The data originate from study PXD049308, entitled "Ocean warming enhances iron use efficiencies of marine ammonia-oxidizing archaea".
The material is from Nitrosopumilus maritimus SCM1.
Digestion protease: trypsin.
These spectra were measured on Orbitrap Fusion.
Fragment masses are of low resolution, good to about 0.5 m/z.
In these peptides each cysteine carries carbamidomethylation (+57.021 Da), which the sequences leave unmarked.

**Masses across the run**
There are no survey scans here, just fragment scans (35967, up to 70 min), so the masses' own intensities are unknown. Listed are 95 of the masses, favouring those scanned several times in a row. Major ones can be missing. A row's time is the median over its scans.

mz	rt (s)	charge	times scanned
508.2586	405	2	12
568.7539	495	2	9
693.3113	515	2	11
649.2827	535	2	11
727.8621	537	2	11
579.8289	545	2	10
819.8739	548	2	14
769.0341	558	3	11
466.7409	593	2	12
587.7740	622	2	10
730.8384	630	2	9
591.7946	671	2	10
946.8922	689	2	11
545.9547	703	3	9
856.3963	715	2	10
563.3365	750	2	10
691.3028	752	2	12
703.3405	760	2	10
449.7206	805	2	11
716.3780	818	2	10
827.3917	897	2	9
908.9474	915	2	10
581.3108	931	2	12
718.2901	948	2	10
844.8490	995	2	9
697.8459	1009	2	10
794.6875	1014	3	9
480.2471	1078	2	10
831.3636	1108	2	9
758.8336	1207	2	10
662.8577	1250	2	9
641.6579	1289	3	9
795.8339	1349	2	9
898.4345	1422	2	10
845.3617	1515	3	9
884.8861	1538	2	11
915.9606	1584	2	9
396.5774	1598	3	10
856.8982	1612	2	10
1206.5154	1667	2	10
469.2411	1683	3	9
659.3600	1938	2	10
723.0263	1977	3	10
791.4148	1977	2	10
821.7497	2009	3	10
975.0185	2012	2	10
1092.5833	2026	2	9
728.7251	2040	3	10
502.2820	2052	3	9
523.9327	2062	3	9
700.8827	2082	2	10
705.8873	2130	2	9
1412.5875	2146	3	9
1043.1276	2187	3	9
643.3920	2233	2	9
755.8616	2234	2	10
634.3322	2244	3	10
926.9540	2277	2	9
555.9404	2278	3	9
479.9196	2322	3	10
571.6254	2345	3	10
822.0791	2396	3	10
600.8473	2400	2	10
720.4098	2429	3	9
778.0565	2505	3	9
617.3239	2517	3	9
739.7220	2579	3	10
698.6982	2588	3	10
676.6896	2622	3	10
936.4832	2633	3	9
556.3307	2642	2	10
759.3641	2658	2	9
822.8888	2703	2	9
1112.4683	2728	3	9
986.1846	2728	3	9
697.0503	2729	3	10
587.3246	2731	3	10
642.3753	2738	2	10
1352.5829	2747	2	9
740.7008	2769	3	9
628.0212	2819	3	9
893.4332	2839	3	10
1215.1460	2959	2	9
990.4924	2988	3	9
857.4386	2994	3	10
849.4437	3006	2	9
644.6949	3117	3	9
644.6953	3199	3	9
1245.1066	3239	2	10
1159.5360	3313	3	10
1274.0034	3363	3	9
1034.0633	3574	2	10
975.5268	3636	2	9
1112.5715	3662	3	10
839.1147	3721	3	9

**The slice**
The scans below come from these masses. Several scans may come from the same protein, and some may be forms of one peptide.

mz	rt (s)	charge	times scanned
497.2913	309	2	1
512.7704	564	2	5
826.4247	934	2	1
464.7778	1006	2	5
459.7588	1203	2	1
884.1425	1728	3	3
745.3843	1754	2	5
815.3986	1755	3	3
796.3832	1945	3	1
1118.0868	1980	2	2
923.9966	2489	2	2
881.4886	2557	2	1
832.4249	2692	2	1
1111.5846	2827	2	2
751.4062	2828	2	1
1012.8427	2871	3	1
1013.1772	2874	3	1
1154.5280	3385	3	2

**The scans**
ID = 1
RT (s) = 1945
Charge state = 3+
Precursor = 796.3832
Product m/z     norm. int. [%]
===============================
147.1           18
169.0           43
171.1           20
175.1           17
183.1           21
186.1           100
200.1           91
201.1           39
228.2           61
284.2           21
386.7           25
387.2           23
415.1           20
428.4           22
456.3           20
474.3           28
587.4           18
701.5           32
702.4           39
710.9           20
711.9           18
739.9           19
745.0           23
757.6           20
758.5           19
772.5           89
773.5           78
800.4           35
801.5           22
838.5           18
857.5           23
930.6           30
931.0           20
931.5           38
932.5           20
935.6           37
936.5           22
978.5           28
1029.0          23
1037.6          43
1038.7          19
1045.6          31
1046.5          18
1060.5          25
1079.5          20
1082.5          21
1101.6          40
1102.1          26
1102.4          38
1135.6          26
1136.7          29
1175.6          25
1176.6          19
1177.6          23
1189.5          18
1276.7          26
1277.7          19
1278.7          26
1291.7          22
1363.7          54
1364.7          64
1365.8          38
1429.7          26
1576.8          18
Ion assignments: 147.1 = y1 +K | 772.5 = y7 | 935.6 = y8 +Y | 1082.5 = y9 +F | 930.6 = y16(2+) | 1101.6 = y19(2+) +LND | 186.1 = b2 +GQ | 587.4 = y5-NH3 | 169.0 = b2-NH3 | 936.5 = y8+i
Ranking:
#1 GQLNDGQVFGCEFYPATDLKK - 0.90
Source protein: 2-(3-amino-3-carboxypropyl)histidine synthase (Nmar_1563, A9A5Y1)

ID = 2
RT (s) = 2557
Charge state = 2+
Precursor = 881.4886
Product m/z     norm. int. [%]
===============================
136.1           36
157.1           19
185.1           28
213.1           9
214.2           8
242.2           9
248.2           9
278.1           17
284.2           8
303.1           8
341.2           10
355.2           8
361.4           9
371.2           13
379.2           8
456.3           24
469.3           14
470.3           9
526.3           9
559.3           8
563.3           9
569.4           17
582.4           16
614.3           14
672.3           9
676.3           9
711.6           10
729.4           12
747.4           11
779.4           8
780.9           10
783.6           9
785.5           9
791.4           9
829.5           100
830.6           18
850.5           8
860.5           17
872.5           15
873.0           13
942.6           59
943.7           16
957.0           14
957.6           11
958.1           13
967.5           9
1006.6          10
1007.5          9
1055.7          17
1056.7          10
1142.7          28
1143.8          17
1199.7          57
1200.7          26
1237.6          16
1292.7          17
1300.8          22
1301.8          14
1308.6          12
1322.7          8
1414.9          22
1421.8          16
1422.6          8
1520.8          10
Ion assignments: 248.2 = y2 +TK | 361.4 = y3 +I | 829.5 = y7 | 942.6 = y8 +L | 1055.7 = y9 +I | 1142.7 = y10 +S | 1199.7 = y11 +G | 1300.8 = y12 +T | 1414.9 = y13 +N | 185.1 = b2 +AL | 563.3 = b5 +YNT | 157.1 = a2 | 872.5 = p-H2O(2+) | 136.1 = immonium Y | 830.6 = y7+i | 943.7 = y8+i | 1056.7 = y9+i | 1200.7 = y11+i | 1301.8 = y12+i
Ranking:
#1 ALYNTGSILPLEEITK - 0.99
Source protein: Aminotransferase class V (Nmar_1763, A9A3V9)

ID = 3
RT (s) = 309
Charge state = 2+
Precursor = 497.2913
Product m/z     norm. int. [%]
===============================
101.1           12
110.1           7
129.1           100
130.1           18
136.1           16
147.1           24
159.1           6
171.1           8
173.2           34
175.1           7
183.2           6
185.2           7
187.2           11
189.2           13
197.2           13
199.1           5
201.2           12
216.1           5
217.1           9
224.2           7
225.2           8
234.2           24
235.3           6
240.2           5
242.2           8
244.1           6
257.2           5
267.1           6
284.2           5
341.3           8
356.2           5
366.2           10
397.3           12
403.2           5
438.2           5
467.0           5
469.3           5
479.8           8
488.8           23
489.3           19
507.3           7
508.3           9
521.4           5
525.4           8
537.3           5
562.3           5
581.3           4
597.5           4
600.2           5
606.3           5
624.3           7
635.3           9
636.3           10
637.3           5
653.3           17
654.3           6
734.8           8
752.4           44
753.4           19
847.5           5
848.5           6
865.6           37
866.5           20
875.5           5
Ion assignments: 147.1 = y1 +K | 234.2 = y2 +S | 397.3 = y3 +Y | 525.4 = y4 +Q | 653.3 = y5 +Q | 752.4 = y6 +V | 865.6 = y7 +L | 242.2 = b2 +KL | 341.3 = b3 +V | 469.3 = b4 +Q | 597.5 = b5 +Q | 129.1 = y1-H2O | 216.1 = y2-H2O | 217.1 = y2-NH3 | 507.3 = y4-H2O | 508.3 = y4-NH3 | 635.3 = y5-H2O | 636.3 = y5-NH3 | 848.5 = y7-NH3 | 224.2 = b2-H2O | 225.2 = b2-NH3 | 101.1 = a1 | 136.1 = immonium Y | 637.3 = y5-NH3+i | 654.3 = y5+i | 753.4 = y6+i | 866.5 = y7+i
Ranking:
#1 KLVQQYSK - 0.99
Source protein: D-alanine--D-alanine ligase (Nmar_1008, A9A3H2)

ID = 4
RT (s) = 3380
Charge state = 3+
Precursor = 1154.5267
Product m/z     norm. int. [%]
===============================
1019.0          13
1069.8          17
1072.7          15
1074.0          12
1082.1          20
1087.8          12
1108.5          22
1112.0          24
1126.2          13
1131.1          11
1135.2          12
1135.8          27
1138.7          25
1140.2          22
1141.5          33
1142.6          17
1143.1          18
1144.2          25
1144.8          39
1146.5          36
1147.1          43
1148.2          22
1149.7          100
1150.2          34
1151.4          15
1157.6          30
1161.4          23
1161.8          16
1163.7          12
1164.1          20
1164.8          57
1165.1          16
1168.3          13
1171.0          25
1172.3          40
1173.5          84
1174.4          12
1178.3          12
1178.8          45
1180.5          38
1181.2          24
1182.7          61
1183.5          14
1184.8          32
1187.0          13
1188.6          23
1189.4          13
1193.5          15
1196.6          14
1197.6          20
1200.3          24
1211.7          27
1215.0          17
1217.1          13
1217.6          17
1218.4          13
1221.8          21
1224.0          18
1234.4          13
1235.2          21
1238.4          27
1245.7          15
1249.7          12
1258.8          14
Ion assignments: -
Ranking: not identified

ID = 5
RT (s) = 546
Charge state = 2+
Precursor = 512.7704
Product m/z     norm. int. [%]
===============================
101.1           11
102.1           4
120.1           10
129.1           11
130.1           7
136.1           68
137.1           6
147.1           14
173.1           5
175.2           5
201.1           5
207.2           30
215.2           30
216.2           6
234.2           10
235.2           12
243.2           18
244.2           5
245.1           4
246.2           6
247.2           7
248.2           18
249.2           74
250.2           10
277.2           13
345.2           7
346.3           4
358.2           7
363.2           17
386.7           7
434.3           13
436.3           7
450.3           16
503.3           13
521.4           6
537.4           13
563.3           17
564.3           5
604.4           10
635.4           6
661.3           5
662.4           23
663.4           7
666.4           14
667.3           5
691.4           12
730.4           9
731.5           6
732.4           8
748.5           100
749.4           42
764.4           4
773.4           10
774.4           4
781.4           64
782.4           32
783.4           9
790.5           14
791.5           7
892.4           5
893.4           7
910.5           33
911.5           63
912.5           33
Ion assignments: 147.1 = y1 +K | 234.2 = y2 +S | 363.2 = y3 +E | 434.3 = y4 +A | 604.4 = y6 +GI | 691.4 = y7 +S | 748.5 = y8 +G | 911.5 = y9 +Y | 277.2 = b2 +IY | 662.4 = b7 | 129.1 = y1-H2O | 345.2 = y3-H2O | 730.4 = y8-H2O | 893.4 = y9-H2O | 773.4 = b8-H2O | 249.2 = a2 | 450.3 = a5 | 563.3 = a6 | 136.1 = immonium Y | 663.4 = b7+i | 749.4 = y8+i | 774.4 = b8-H2O+i | 912.5 = y9+i
Ranking:
#1 IYGSGIAESK - 0.99
Source protein: D-alanine--D-alanine ligase (Nmar_1008, A9A3H2)

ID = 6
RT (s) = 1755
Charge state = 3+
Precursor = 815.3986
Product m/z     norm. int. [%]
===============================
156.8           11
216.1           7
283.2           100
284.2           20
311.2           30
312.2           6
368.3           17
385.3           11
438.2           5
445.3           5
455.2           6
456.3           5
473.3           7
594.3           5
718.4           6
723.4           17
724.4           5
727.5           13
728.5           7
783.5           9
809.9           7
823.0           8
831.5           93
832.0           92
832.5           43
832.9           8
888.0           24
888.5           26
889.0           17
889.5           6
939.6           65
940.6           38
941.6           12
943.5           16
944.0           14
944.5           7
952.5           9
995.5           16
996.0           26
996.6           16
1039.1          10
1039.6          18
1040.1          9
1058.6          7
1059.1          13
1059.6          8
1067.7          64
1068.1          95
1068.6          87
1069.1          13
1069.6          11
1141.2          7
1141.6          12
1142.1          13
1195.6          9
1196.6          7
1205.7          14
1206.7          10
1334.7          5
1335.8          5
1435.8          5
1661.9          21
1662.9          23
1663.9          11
Ion assignments: 385.3 = y3 +PLR | 727.5 = y6 +LTQ | 939.6 = y8 +PD | 1068.6 = y9 +E | 1205.7 = y10 +H | 1334.7 = y11 +E | 1435.8 = y12 +T | 718.4 = y12(2+) | 1661.9 = y14 +PE | 831.5 = y14(2+) | 888.0 = y15(2+) +L | 995.5 = y17(2+) +SQ | 1039.1 = y18(2+) +S | 1067.7 = y19(2+) +G | 1141.2 = y20(2+) +F | 311.2 = b2 +YF | 455.2 = b4 +GS | 783.5 = b7 +SQL | 594.3 = y10-H2O(2+) | 1058.6 = y19-H2O(2+) | 438.2 = b4-NH3 | 283.2 = a2 | 368.3 = b3 or y3-NH3 | 728.5 = y6+i | 940.6 = y8+i | 1206.7 = y10+i | 1335.8 = y11+i | 1662.9 = y14+i
Ranking:
#1 YFGSSQLPETEHEPDLTQPLR - 0.99
Source protein: D-alanine--D-alanine ligase (Nmar_1008, A9A3H2)

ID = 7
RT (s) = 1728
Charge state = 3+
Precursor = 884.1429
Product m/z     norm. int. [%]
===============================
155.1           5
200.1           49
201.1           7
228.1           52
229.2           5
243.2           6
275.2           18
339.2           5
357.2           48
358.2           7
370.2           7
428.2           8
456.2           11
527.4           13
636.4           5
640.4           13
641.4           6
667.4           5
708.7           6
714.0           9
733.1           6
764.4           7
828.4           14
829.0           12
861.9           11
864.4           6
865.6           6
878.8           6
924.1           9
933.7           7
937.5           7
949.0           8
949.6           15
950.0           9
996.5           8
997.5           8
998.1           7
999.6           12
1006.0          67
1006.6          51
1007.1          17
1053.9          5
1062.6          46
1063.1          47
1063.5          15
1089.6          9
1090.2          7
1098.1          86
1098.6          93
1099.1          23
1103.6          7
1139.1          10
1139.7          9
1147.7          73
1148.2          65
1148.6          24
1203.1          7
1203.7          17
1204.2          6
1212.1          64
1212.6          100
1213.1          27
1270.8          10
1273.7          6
Ion assignments: 275.2 = y2 +KK | 864.4 = y7 | 1270.8 = y11 | 714.0 = y12(2+) +R | 764.4 = y13(2+) +T | 949.0 = y16(2+) +QIQ | 1006.0 = y17(2+) +N | 1062.6 = y18(2+) +I | 1098.1 = y19(2+) +A | 1147.7 = y20(2+) +V | 1212.6 = y21(2+) +E | 228.1 = b2 +NL | 357.2 = b3 +E | 456.2 = b4 +V | 527.4 = b5 +A | 640.4 = b6 +I | 1203.1 = y21-H2O(2+) | 339.2 = b3-H2O | 200.1 = a2 | 428.2 = a4 | 828.4 = y14(2+) or b15-H2O(2+) | 1089.6 = y19-NH3(2+) or y19-H2O(2+) | 1139.1 = y20-NH3(2+) or y20-H2O(2+) | 358.2 = b3+i | 641.4 = b6+i
Ranking:
#1 NLEVAINQIQTRPPVIEEESDKK - 0.99
Source protein: D-alanine--D-alanine ligase (Nmar_1008, A9A3H2)

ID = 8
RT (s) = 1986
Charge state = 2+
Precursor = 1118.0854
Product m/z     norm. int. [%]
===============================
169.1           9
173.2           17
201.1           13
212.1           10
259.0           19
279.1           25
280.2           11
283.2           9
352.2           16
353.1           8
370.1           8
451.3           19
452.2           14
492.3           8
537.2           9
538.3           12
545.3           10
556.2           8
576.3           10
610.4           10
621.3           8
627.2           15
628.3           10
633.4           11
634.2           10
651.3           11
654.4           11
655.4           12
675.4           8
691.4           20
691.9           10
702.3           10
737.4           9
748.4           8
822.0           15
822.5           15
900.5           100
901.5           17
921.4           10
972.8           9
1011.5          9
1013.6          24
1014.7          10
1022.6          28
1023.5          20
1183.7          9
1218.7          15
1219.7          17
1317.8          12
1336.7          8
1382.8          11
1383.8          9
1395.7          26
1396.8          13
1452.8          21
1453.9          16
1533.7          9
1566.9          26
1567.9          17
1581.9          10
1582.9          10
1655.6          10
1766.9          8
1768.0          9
Ion assignments: 576.3 = y5 | 675.4 = y6 +V | 900.5 = y8 +PQ | 1013.6 = y9 +L | 1183.7 = y11 +GI | 1395.7 = y13 +PD | 1452.8 = y14 +G | 1566.9 = y15 +N | 1766.9 = y17 +SL | 212.1 = b2 +NP | 283.2 = b3 +A | 370.1 = b4 +S | 556.2 = b6 +VS | 201.1 = y2-NH3 | 352.2 = b4-H2O | 451.3 = b5-H2O | 538.3 = b6-H2O | 651.3 = b7-H2O | 822.5 = b9-H2O | 901.5 = y8+i | 1014.7 = y9+i | 1396.8 = y13+i | 1453.9 = y14+i | 1567.9 = y15+i | 1768.0 = y17+i
Ranking:
#1 NPASVSLNGPDGILPQVQETAK - 0.99
Source protein: 2-(3-amino-3-carboxypropyl)histidine synthase (Nmar_1563, A9A5Y1)

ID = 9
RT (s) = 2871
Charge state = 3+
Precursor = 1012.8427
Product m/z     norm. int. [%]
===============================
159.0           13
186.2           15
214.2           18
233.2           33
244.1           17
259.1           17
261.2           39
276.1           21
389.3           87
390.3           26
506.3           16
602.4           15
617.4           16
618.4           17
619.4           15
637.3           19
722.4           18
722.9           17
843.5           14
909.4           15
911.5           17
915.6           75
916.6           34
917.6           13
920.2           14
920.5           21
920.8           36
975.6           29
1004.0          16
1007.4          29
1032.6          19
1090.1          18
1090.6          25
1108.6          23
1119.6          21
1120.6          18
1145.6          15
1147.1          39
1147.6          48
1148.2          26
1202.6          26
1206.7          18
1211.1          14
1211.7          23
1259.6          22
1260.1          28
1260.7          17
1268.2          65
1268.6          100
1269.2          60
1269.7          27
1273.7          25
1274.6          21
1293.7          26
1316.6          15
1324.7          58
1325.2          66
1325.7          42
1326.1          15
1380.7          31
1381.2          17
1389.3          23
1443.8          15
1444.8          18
Ion assignments: 618.4 = y5 | 915.6 = y8 +PSL | 1145.6 = y10 +DD | 1273.7 = y11 +K | 637.3 = y11(2+) | 1443.8 = y13 +GI | 722.4 = y13(2+) | 975.6 = y17(2+) | 1147.1 = y20(2+) +DDL | 1211.1 = y21(2+) +Q | 1268.2 = y22(2+) +N | 1324.7 = y23(2+) +I | 261.2 = b2 +LF | 389.3 = b3 +Q | 1004.0 = b17(2+) | 233.2 = a2 | 390.3 = b3+i | 916.6 = y8+i
Ranking:
#1 LFQINQDDLETYLGIKDDPSLENEVK - 0.98
Source protein: DNA polymerase II small subunit (polB, A9A4Z3)

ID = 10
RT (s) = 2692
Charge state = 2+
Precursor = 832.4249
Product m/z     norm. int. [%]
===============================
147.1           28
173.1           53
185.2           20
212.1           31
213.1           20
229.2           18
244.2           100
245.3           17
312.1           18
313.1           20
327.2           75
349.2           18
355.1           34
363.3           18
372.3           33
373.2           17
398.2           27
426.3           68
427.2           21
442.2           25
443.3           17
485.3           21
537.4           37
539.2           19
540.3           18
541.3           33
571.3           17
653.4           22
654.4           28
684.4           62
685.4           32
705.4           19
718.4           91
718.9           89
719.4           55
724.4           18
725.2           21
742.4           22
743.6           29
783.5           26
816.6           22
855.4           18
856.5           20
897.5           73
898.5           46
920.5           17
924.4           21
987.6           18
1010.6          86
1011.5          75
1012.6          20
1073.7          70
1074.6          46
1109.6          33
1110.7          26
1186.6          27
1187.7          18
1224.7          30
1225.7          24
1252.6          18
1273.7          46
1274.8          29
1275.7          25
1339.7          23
Ion assignments: 147.1 = y1 +K | 349.2 = y3 +TT | 537.4 = y5 +GM | 684.4 = y6 +F | 783.5 = y7 +V | 897.5 = y8 +N | 1010.6 = y9 +I | 1109.6 = y10 +V | 1224.7 = y11 +D | 718.4 = y13(2+) +PN | 229.2 = b2 +ID | 654.4 = b6 | 685.4 = y6+i | 898.5 = y8+i | 1110.7 = y10+i | 1225.7 = y11+i
Ranking:
#1 IDPNDVINVFGMTTK - 0.99
Source protein: D-alanine--D-alanine ligase (Nmar_1008, A9A3H2)

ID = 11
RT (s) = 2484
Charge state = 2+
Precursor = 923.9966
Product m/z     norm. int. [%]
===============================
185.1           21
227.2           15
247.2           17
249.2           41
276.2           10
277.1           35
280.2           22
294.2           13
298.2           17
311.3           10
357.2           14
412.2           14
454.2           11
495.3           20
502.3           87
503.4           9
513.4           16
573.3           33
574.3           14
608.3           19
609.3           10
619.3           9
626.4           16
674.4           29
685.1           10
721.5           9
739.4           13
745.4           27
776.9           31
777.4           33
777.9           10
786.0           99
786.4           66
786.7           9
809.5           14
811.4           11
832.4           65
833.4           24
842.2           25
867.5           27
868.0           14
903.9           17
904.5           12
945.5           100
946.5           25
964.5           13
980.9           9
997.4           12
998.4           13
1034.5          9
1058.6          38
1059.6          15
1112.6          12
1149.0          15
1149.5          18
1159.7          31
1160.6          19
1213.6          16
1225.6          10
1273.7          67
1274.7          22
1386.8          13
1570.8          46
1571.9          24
Ion assignments: 276.2 = y2 +EK | 502.3 = y4 +PE | 573.3 = y5 +A | 674.4 = y6 +T | 745.4 = y7 +A | 832.4 = y8 +S | 945.5 = y9 +L | 1058.6 = y10 +I | 1159.7 = y11 +T | 1273.7 = y12 +N | 1386.8 = y13 +I | 1570.8 = y15 +PS | 786.0 = y15(2+) | 867.5 = y16(2+) +Y | 277.1 = b2 +IY | 1571.9 = b15 | 776.9 = y15-H2O(2+) | 357.2 = b3-NH3 | 249.2 = a2 | 503.4 = y4+i | 574.3 = y5+i | 833.4 = y8+i | 946.5 = y9+i | 1059.6 = y10+i | 1160.6 = y11+i
Ranking:
#1 IYPSINTILSATAPEEK - 0.99
Source protein: PD-(D/E)XK endonuclease-like domain-containing protein (Nmar_0906, A9A291)

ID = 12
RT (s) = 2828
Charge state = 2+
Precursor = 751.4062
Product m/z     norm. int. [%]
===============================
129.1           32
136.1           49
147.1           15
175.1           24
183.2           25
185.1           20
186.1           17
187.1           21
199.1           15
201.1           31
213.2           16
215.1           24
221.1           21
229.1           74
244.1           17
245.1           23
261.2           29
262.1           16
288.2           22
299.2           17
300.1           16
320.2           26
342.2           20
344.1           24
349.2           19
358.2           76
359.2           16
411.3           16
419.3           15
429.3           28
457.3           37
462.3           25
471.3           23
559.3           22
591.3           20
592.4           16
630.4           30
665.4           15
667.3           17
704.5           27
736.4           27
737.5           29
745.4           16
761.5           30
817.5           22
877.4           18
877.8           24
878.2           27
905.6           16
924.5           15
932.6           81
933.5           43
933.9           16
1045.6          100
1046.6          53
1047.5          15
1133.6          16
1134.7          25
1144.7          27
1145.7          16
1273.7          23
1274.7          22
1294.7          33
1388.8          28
Ion assignments: 147.1 = y1 +K | 262.1 = y2 +D | 349.2 = y3 +S | 462.3 = y4 +L | 591.3 = y5 +E | 704.5 = y6 +I | 817.5 = y7 +L | 932.6 = y8 +D | 1045.6 = y9 +L | 1144.7 = y10 +V | 1273.7 = y11 +E | 1388.8 = y12 +D | 229.1 = b2 +ID | 358.2 = b3 +E | 457.3 = b4 +V | 129.1 = y1-H2O | 667.3 = b6-H2O | 201.1 = a2 | 429.3 = a4 | 359.2 = b3+i | 933.5 = y8+i | 1046.6 = y9+i | 1145.7 = y10+i | 1274.7 = y11+i
Ranking:
#1 IDEVLDLIELSDK - 0.99
Source protein: Daunorubicin resistance ABC transporter ATPase subunit (Nmar_0475, A9A185)

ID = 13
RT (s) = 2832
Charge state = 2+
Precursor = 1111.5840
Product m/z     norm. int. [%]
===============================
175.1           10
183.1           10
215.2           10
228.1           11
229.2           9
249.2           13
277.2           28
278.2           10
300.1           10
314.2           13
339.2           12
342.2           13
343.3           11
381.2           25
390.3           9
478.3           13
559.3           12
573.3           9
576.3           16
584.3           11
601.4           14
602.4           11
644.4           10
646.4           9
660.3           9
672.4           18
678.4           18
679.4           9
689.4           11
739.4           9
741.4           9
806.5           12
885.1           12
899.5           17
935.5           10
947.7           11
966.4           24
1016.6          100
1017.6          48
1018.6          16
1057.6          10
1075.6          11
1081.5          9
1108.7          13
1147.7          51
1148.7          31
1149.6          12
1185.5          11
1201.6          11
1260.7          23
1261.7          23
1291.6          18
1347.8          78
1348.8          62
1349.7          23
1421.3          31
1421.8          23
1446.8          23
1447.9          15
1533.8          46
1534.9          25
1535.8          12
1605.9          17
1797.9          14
Ion assignments: 278.2 = y2 +MK | 478.3 = y4 +EA | 678.4 = y6 +SI | 806.5 = y7 +Q | 1016.6 = y9 +PI | 1147.7 = y10 +M | 1260.7 = y11 +L | 1347.8 = y12 +S | 1446.8 = y13 +V | 1533.8 = y14 +S | 277.2 = b2 +IY | 390.3 = b3 +L | 689.4 = b6 +NNA | 1075.6 = b10 | 573.3 = y5-H2O | 660.3 = y6-H2O | 601.4 = b5-NH3 | 672.4 = b6-NH3 | 1057.6 = b10-H2O | 249.2 = a2 | 679.4 = y6+i | 1017.6 = y9+i | 1148.7 = y10+i | 1261.7 = y11+i | 1348.8 = y12+i | 1447.9 = y13+i | 1534.9 = y14+i
Ranking:
#1 IYLNNASVSLMPIQSIEAMK - 0.99
Source protein: Aminotransferase class V (Nmar_1763, A9A3V9)

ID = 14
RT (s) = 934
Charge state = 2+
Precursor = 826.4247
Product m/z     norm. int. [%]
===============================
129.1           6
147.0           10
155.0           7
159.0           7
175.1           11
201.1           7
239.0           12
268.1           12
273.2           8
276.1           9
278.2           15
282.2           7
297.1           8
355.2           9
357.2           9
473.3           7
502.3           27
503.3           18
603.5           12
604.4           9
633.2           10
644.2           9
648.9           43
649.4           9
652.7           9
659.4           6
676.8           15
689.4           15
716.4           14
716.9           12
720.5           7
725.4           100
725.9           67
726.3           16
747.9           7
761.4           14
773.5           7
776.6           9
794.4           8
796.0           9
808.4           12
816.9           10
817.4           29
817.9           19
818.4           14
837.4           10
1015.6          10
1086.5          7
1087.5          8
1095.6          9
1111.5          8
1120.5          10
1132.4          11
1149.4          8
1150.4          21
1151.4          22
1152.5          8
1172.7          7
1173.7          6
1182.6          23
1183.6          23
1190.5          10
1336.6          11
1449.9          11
Ion assignments: 147.0 = y1 +K | 278.2 = y2 +M | 689.4 = y6 | 1095.6 = y9 +YDK | 1182.6 = y10 +S | 676.8 = y12(2+) +GL | 1449.9 = y13 +P | 725.4 = y13(2+) | 357.2 = b4 | 720.5 = b7 +LSY | 129.1 = y1-H2O | 473.3 = y4-H2O | 716.4 = y13-H2O(2+) | 282.2 = b3-H2O | 175.1 = a2
Ranking:
#1 TTPGLSYDKPTNVMK - 0.99
Source protein: DNA polymerase II small subunit (polB, A9A4Z3)

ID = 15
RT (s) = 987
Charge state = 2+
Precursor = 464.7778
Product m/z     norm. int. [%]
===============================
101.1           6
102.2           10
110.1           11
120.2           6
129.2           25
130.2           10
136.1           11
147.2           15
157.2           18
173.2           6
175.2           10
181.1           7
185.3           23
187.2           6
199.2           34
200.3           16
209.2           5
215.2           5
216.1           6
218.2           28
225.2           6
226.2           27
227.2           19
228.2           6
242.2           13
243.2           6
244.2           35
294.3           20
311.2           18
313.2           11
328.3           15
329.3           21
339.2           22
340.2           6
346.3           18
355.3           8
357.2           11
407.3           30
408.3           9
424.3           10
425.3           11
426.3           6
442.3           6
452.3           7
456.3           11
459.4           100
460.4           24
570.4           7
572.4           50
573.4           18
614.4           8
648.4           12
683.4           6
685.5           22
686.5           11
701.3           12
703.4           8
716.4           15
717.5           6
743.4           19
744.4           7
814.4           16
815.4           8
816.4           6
Ion assignments: 147.2 = y1 +K | 218.2 = y2 +A | 346.3 = y3 +Q | 459.4 = y4 +L | 572.4 = y5 +I | 685.5 = y6 +L | 244.2 = b2 +EN | 357.2 = b3 +L | 129.2 = y1-H2O | 328.3 = y3-H2O | 226.2 = b2-H2O | 339.2 = b3-H2O | 452.3 = b4-H2O | 102.2 = a1 | 216.1 = a2 | 683.4 = a6 | 329.3 = a3 or y3-NH3 | 460.4 = y4+i | 573.4 = y5+i | 686.5 = y6+i
Ranking:
#1 ENLILQAK - 0.99
Source protein: Daunorubicin resistance ABC transporter ATPase subunit (Nmar_0475, A9A185)

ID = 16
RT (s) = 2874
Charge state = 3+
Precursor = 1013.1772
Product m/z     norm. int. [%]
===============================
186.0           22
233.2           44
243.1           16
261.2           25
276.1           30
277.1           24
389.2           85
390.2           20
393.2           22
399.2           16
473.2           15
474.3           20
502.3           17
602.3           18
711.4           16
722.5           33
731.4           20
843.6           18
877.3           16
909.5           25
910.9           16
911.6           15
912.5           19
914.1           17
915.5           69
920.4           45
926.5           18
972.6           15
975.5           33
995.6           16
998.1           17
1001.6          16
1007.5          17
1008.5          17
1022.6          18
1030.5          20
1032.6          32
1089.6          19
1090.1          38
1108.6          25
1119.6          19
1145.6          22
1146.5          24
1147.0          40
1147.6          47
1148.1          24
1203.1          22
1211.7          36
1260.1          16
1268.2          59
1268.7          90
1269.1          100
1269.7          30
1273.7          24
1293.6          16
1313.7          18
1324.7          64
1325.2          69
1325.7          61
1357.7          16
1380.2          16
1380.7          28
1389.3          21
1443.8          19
Ion assignments: 731.4 = y6 | 915.5 = y8 +PS | 1030.5 = y9 +D | 1145.6 = y10 +D | 1273.7 = y11 +K | 1443.8 = y13 +GI | 722.5 = y13(2+) | 910.9 = y16(2+) +TYL | 975.5 = y17(2+) +E | 1089.6 = y19(2+) +DL | 1147.0 = y20(2+) +D | 1268.2 = y22(2+) +NQ | 1324.7 = y23(2+) +I | 926.5 = y24(3+) +Q | 261.2 = b2 +LF | 389.2 = b3 +Q | 502.3 = b4 +I | 243.1 = b2-H2O | 233.2 = a2 | 474.3 = a4 | 390.2 = b3+i
Ranking:
#1 LFQINQDDLETYLGIKDDPSLENEVK isolated at M+1 - 0.98
Source protein: DNA polymerase II small subunit (polB, A9A4Z3)

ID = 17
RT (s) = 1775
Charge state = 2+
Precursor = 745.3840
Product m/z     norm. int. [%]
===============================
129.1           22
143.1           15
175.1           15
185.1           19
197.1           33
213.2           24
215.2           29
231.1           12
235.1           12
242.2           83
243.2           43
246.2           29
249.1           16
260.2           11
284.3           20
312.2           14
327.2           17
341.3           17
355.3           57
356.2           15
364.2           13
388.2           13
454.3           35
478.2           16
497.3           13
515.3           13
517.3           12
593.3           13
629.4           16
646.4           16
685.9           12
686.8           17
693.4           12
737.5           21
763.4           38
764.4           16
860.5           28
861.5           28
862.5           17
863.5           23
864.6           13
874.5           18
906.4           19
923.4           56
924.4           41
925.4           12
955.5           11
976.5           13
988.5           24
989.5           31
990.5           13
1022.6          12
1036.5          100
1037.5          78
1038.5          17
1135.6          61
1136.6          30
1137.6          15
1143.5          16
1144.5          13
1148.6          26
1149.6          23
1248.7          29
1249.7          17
Ion assignments: 260.2 = y2 +LK | 388.2 = y3 +Q | 517.3 = y4 +E | 646.4 = y5 +E | 860.5 = y7 +TI | 988.5 = y8 +Q | 1148.6 = y9 +C | 129.1 = y1-H2O | 242.2 = y2-H2O | 629.4 = y5-NH3 | 955.5 = b8-H2O | 215.2 = a2 | 1149.6 = y9+i
Ranking:
#1 ELVCQTIEEQLK - 0.90
#2 AAVLVICGIDDSEK - 0.05
Source protein: DNA polymerase II small subunit (polB, A9A4Z3)

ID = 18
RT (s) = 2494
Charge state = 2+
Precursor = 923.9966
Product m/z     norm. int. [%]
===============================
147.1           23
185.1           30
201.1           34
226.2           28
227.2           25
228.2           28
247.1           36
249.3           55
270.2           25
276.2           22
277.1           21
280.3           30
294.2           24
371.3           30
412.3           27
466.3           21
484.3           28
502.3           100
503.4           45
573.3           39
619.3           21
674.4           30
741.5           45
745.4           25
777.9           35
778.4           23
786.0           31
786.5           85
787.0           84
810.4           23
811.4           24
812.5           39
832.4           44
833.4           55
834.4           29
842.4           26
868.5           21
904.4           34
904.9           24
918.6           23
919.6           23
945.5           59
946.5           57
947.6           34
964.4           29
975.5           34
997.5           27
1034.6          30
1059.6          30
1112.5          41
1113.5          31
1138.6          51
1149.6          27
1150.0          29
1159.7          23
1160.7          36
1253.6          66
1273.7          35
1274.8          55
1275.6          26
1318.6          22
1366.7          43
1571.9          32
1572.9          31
Same precursor as scan 11 and at about the same time. The peaks in common include that scan's y5, y6, y7, y8, y9, y11, y12 and y15(2+).
Ion assignments: 147.1 = y1 +K | 276.2 = y2 +E | 502.3 = y4 +PE | 573.3 = y5 +A | 674.4 = y6 +T | 745.4 = y7 +A | 832.4 = y8 +S | 945.5 = y9 +L | 1159.7 = y11 +TI | 1273.7 = y12 +N | 786.0 = y15(2+) +PSI | 1274.8 = b12 | 1571.9 = b15 +APE | 484.3 = y4-H2O | 249.3 = a2 | 503.4 = y4+i | 1275.6 = b12+i | 1572.9 = b15+i
Ranking:
#1 IYPSINTILSATAPEEK - 0.99
Source protein: PD-(D/E)XK endonuclease-like domain-containing protein (Nmar_0906, A9A291)

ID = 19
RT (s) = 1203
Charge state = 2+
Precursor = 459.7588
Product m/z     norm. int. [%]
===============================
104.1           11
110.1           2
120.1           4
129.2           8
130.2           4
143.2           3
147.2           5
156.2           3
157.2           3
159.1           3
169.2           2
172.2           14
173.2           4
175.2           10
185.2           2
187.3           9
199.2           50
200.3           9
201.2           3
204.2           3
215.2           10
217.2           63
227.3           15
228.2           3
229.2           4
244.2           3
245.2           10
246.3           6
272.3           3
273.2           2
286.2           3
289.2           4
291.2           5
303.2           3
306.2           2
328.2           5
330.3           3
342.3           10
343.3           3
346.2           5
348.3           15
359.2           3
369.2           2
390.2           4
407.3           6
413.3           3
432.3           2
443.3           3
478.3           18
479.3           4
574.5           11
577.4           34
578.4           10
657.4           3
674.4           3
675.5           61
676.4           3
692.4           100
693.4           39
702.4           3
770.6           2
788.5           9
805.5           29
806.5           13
Ion assignments: 175.2 = y1 +R | 306.2 = y2 +M | 407.3 = y3 +T | 478.3 = y4 +A | 577.4 = y5 +V | 692.4 = y6 +D | 805.5 = y7 +L | 227.3 = b2 +IL | 342.3 = b3 +D | 390.2 = y3-NH3 | 674.4 = y6-H2O | 788.5 = y7-NH3 | 199.2 = a2 | 413.3 = a4 | 104.1 = immonium M | 479.3 = y4+i | 578.4 = y5+i | 693.4 = y6+i | 806.5 = y7+i
Ranking:
#1 ILDVATMR - 0.99
Source protein: D-alanine--D-alanine ligase (Nmar_1008, A9A3H2)

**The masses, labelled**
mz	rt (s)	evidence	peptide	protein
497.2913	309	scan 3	KLVQQYSK	D-alanine--D-alanine ligase (A9A3H2)
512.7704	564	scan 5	IYGSGIAESK	D-alanine--D-alanine ligase (A9A3H2)
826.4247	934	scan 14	TTPGLSYDKPTNVMK	polB
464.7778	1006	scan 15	ENLILQAK	Daunorubicin resistance ABC transporter ATPase subunit (A9A185)
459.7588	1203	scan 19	ILDVATMR	D-alanine--D-alanine ligase (A9A3H2)
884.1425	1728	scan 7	NLEVAINQIQTRPPVIEEESDKK	D-alanine--D-alanine ligase (A9A3H2)
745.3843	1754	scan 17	ELVCQTIEEQLK	polB
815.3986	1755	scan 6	YFGSSQLPETEHEPDLTQPLR	D-alanine--D-alanine ligase (A9A3H2)
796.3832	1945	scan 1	GQLNDGQVFGCEFYPATDLKK	2-(3-amino-3-carboxypropyl)histidine synthase (A9A5Y1)
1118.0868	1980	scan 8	NPASVSLNGPDGILPQVQETAK	2-(3-amino-3-carboxypropyl)histidine synthase (A9A5Y1)
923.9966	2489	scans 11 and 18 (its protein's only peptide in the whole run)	IYPSINTILSATAPEEK	PD-(D/E)XK endonuclease-like domain-containing protein (A9A291) (rests on one peptide)
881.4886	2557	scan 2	ALYNTGSILPLEEITK	Aminotransferase class V (A9A3V9)
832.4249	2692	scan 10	IDPNDVINVFGMTTK	D-alanine--D-alanine ligase (A9A3H2)
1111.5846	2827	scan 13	IYLNNASVSLMPIQSIEAMK	Aminotransferase class V (A9A3V9)
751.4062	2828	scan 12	IDEVLDLIELSDK	Daunorubicin resistance ABC transporter ATPase subunit (A9A185)
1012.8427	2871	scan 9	LFQINQDDLETYLGIKDDPSLENEVK	polB
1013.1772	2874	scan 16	LFQINQDDLETYLGIKDDPSLENEVK isolated at M+1	polB
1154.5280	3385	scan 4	not assigned	-

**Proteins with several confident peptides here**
- Scans 1 and 8: 2 peptides of 2-(3-amino-3-carboxypropyl)histidine synthase (Nmar_1563, A9A5Y1). These scans cover residues 17-38 and 150-170 of its 331 residues.
- Scans 2 and 13: 2 peptides of Aminotransferase class V (Nmar_1763, A9A3V9). These scans cover residues 18-37 and 161-176 of its 381 residues.
- Scans 3, 5, 6, 7, 10 and 19: 6 peptides of D-alanine--D-alanine ligase (Nmar_1008, A9A3H2). These scans cover residues 33-47, 340-368, 469-478, 519-526 and 645-667 of its 743 residues.
- Scans 9, 14, 16 and 17: 3 peptides of DNA polymerase II small subunit (polB, A9A4Z3). These scans cover residues 51-76, 275-286 and 364-378 of its 481 residues.
- Scans 12 and 15: 2 peptides of Daunorubicin resistance ABC transporter ATPase subunit (Nmar_0475, A9A185). These scans cover residues 96-103 and 116-128 of its 333 residues.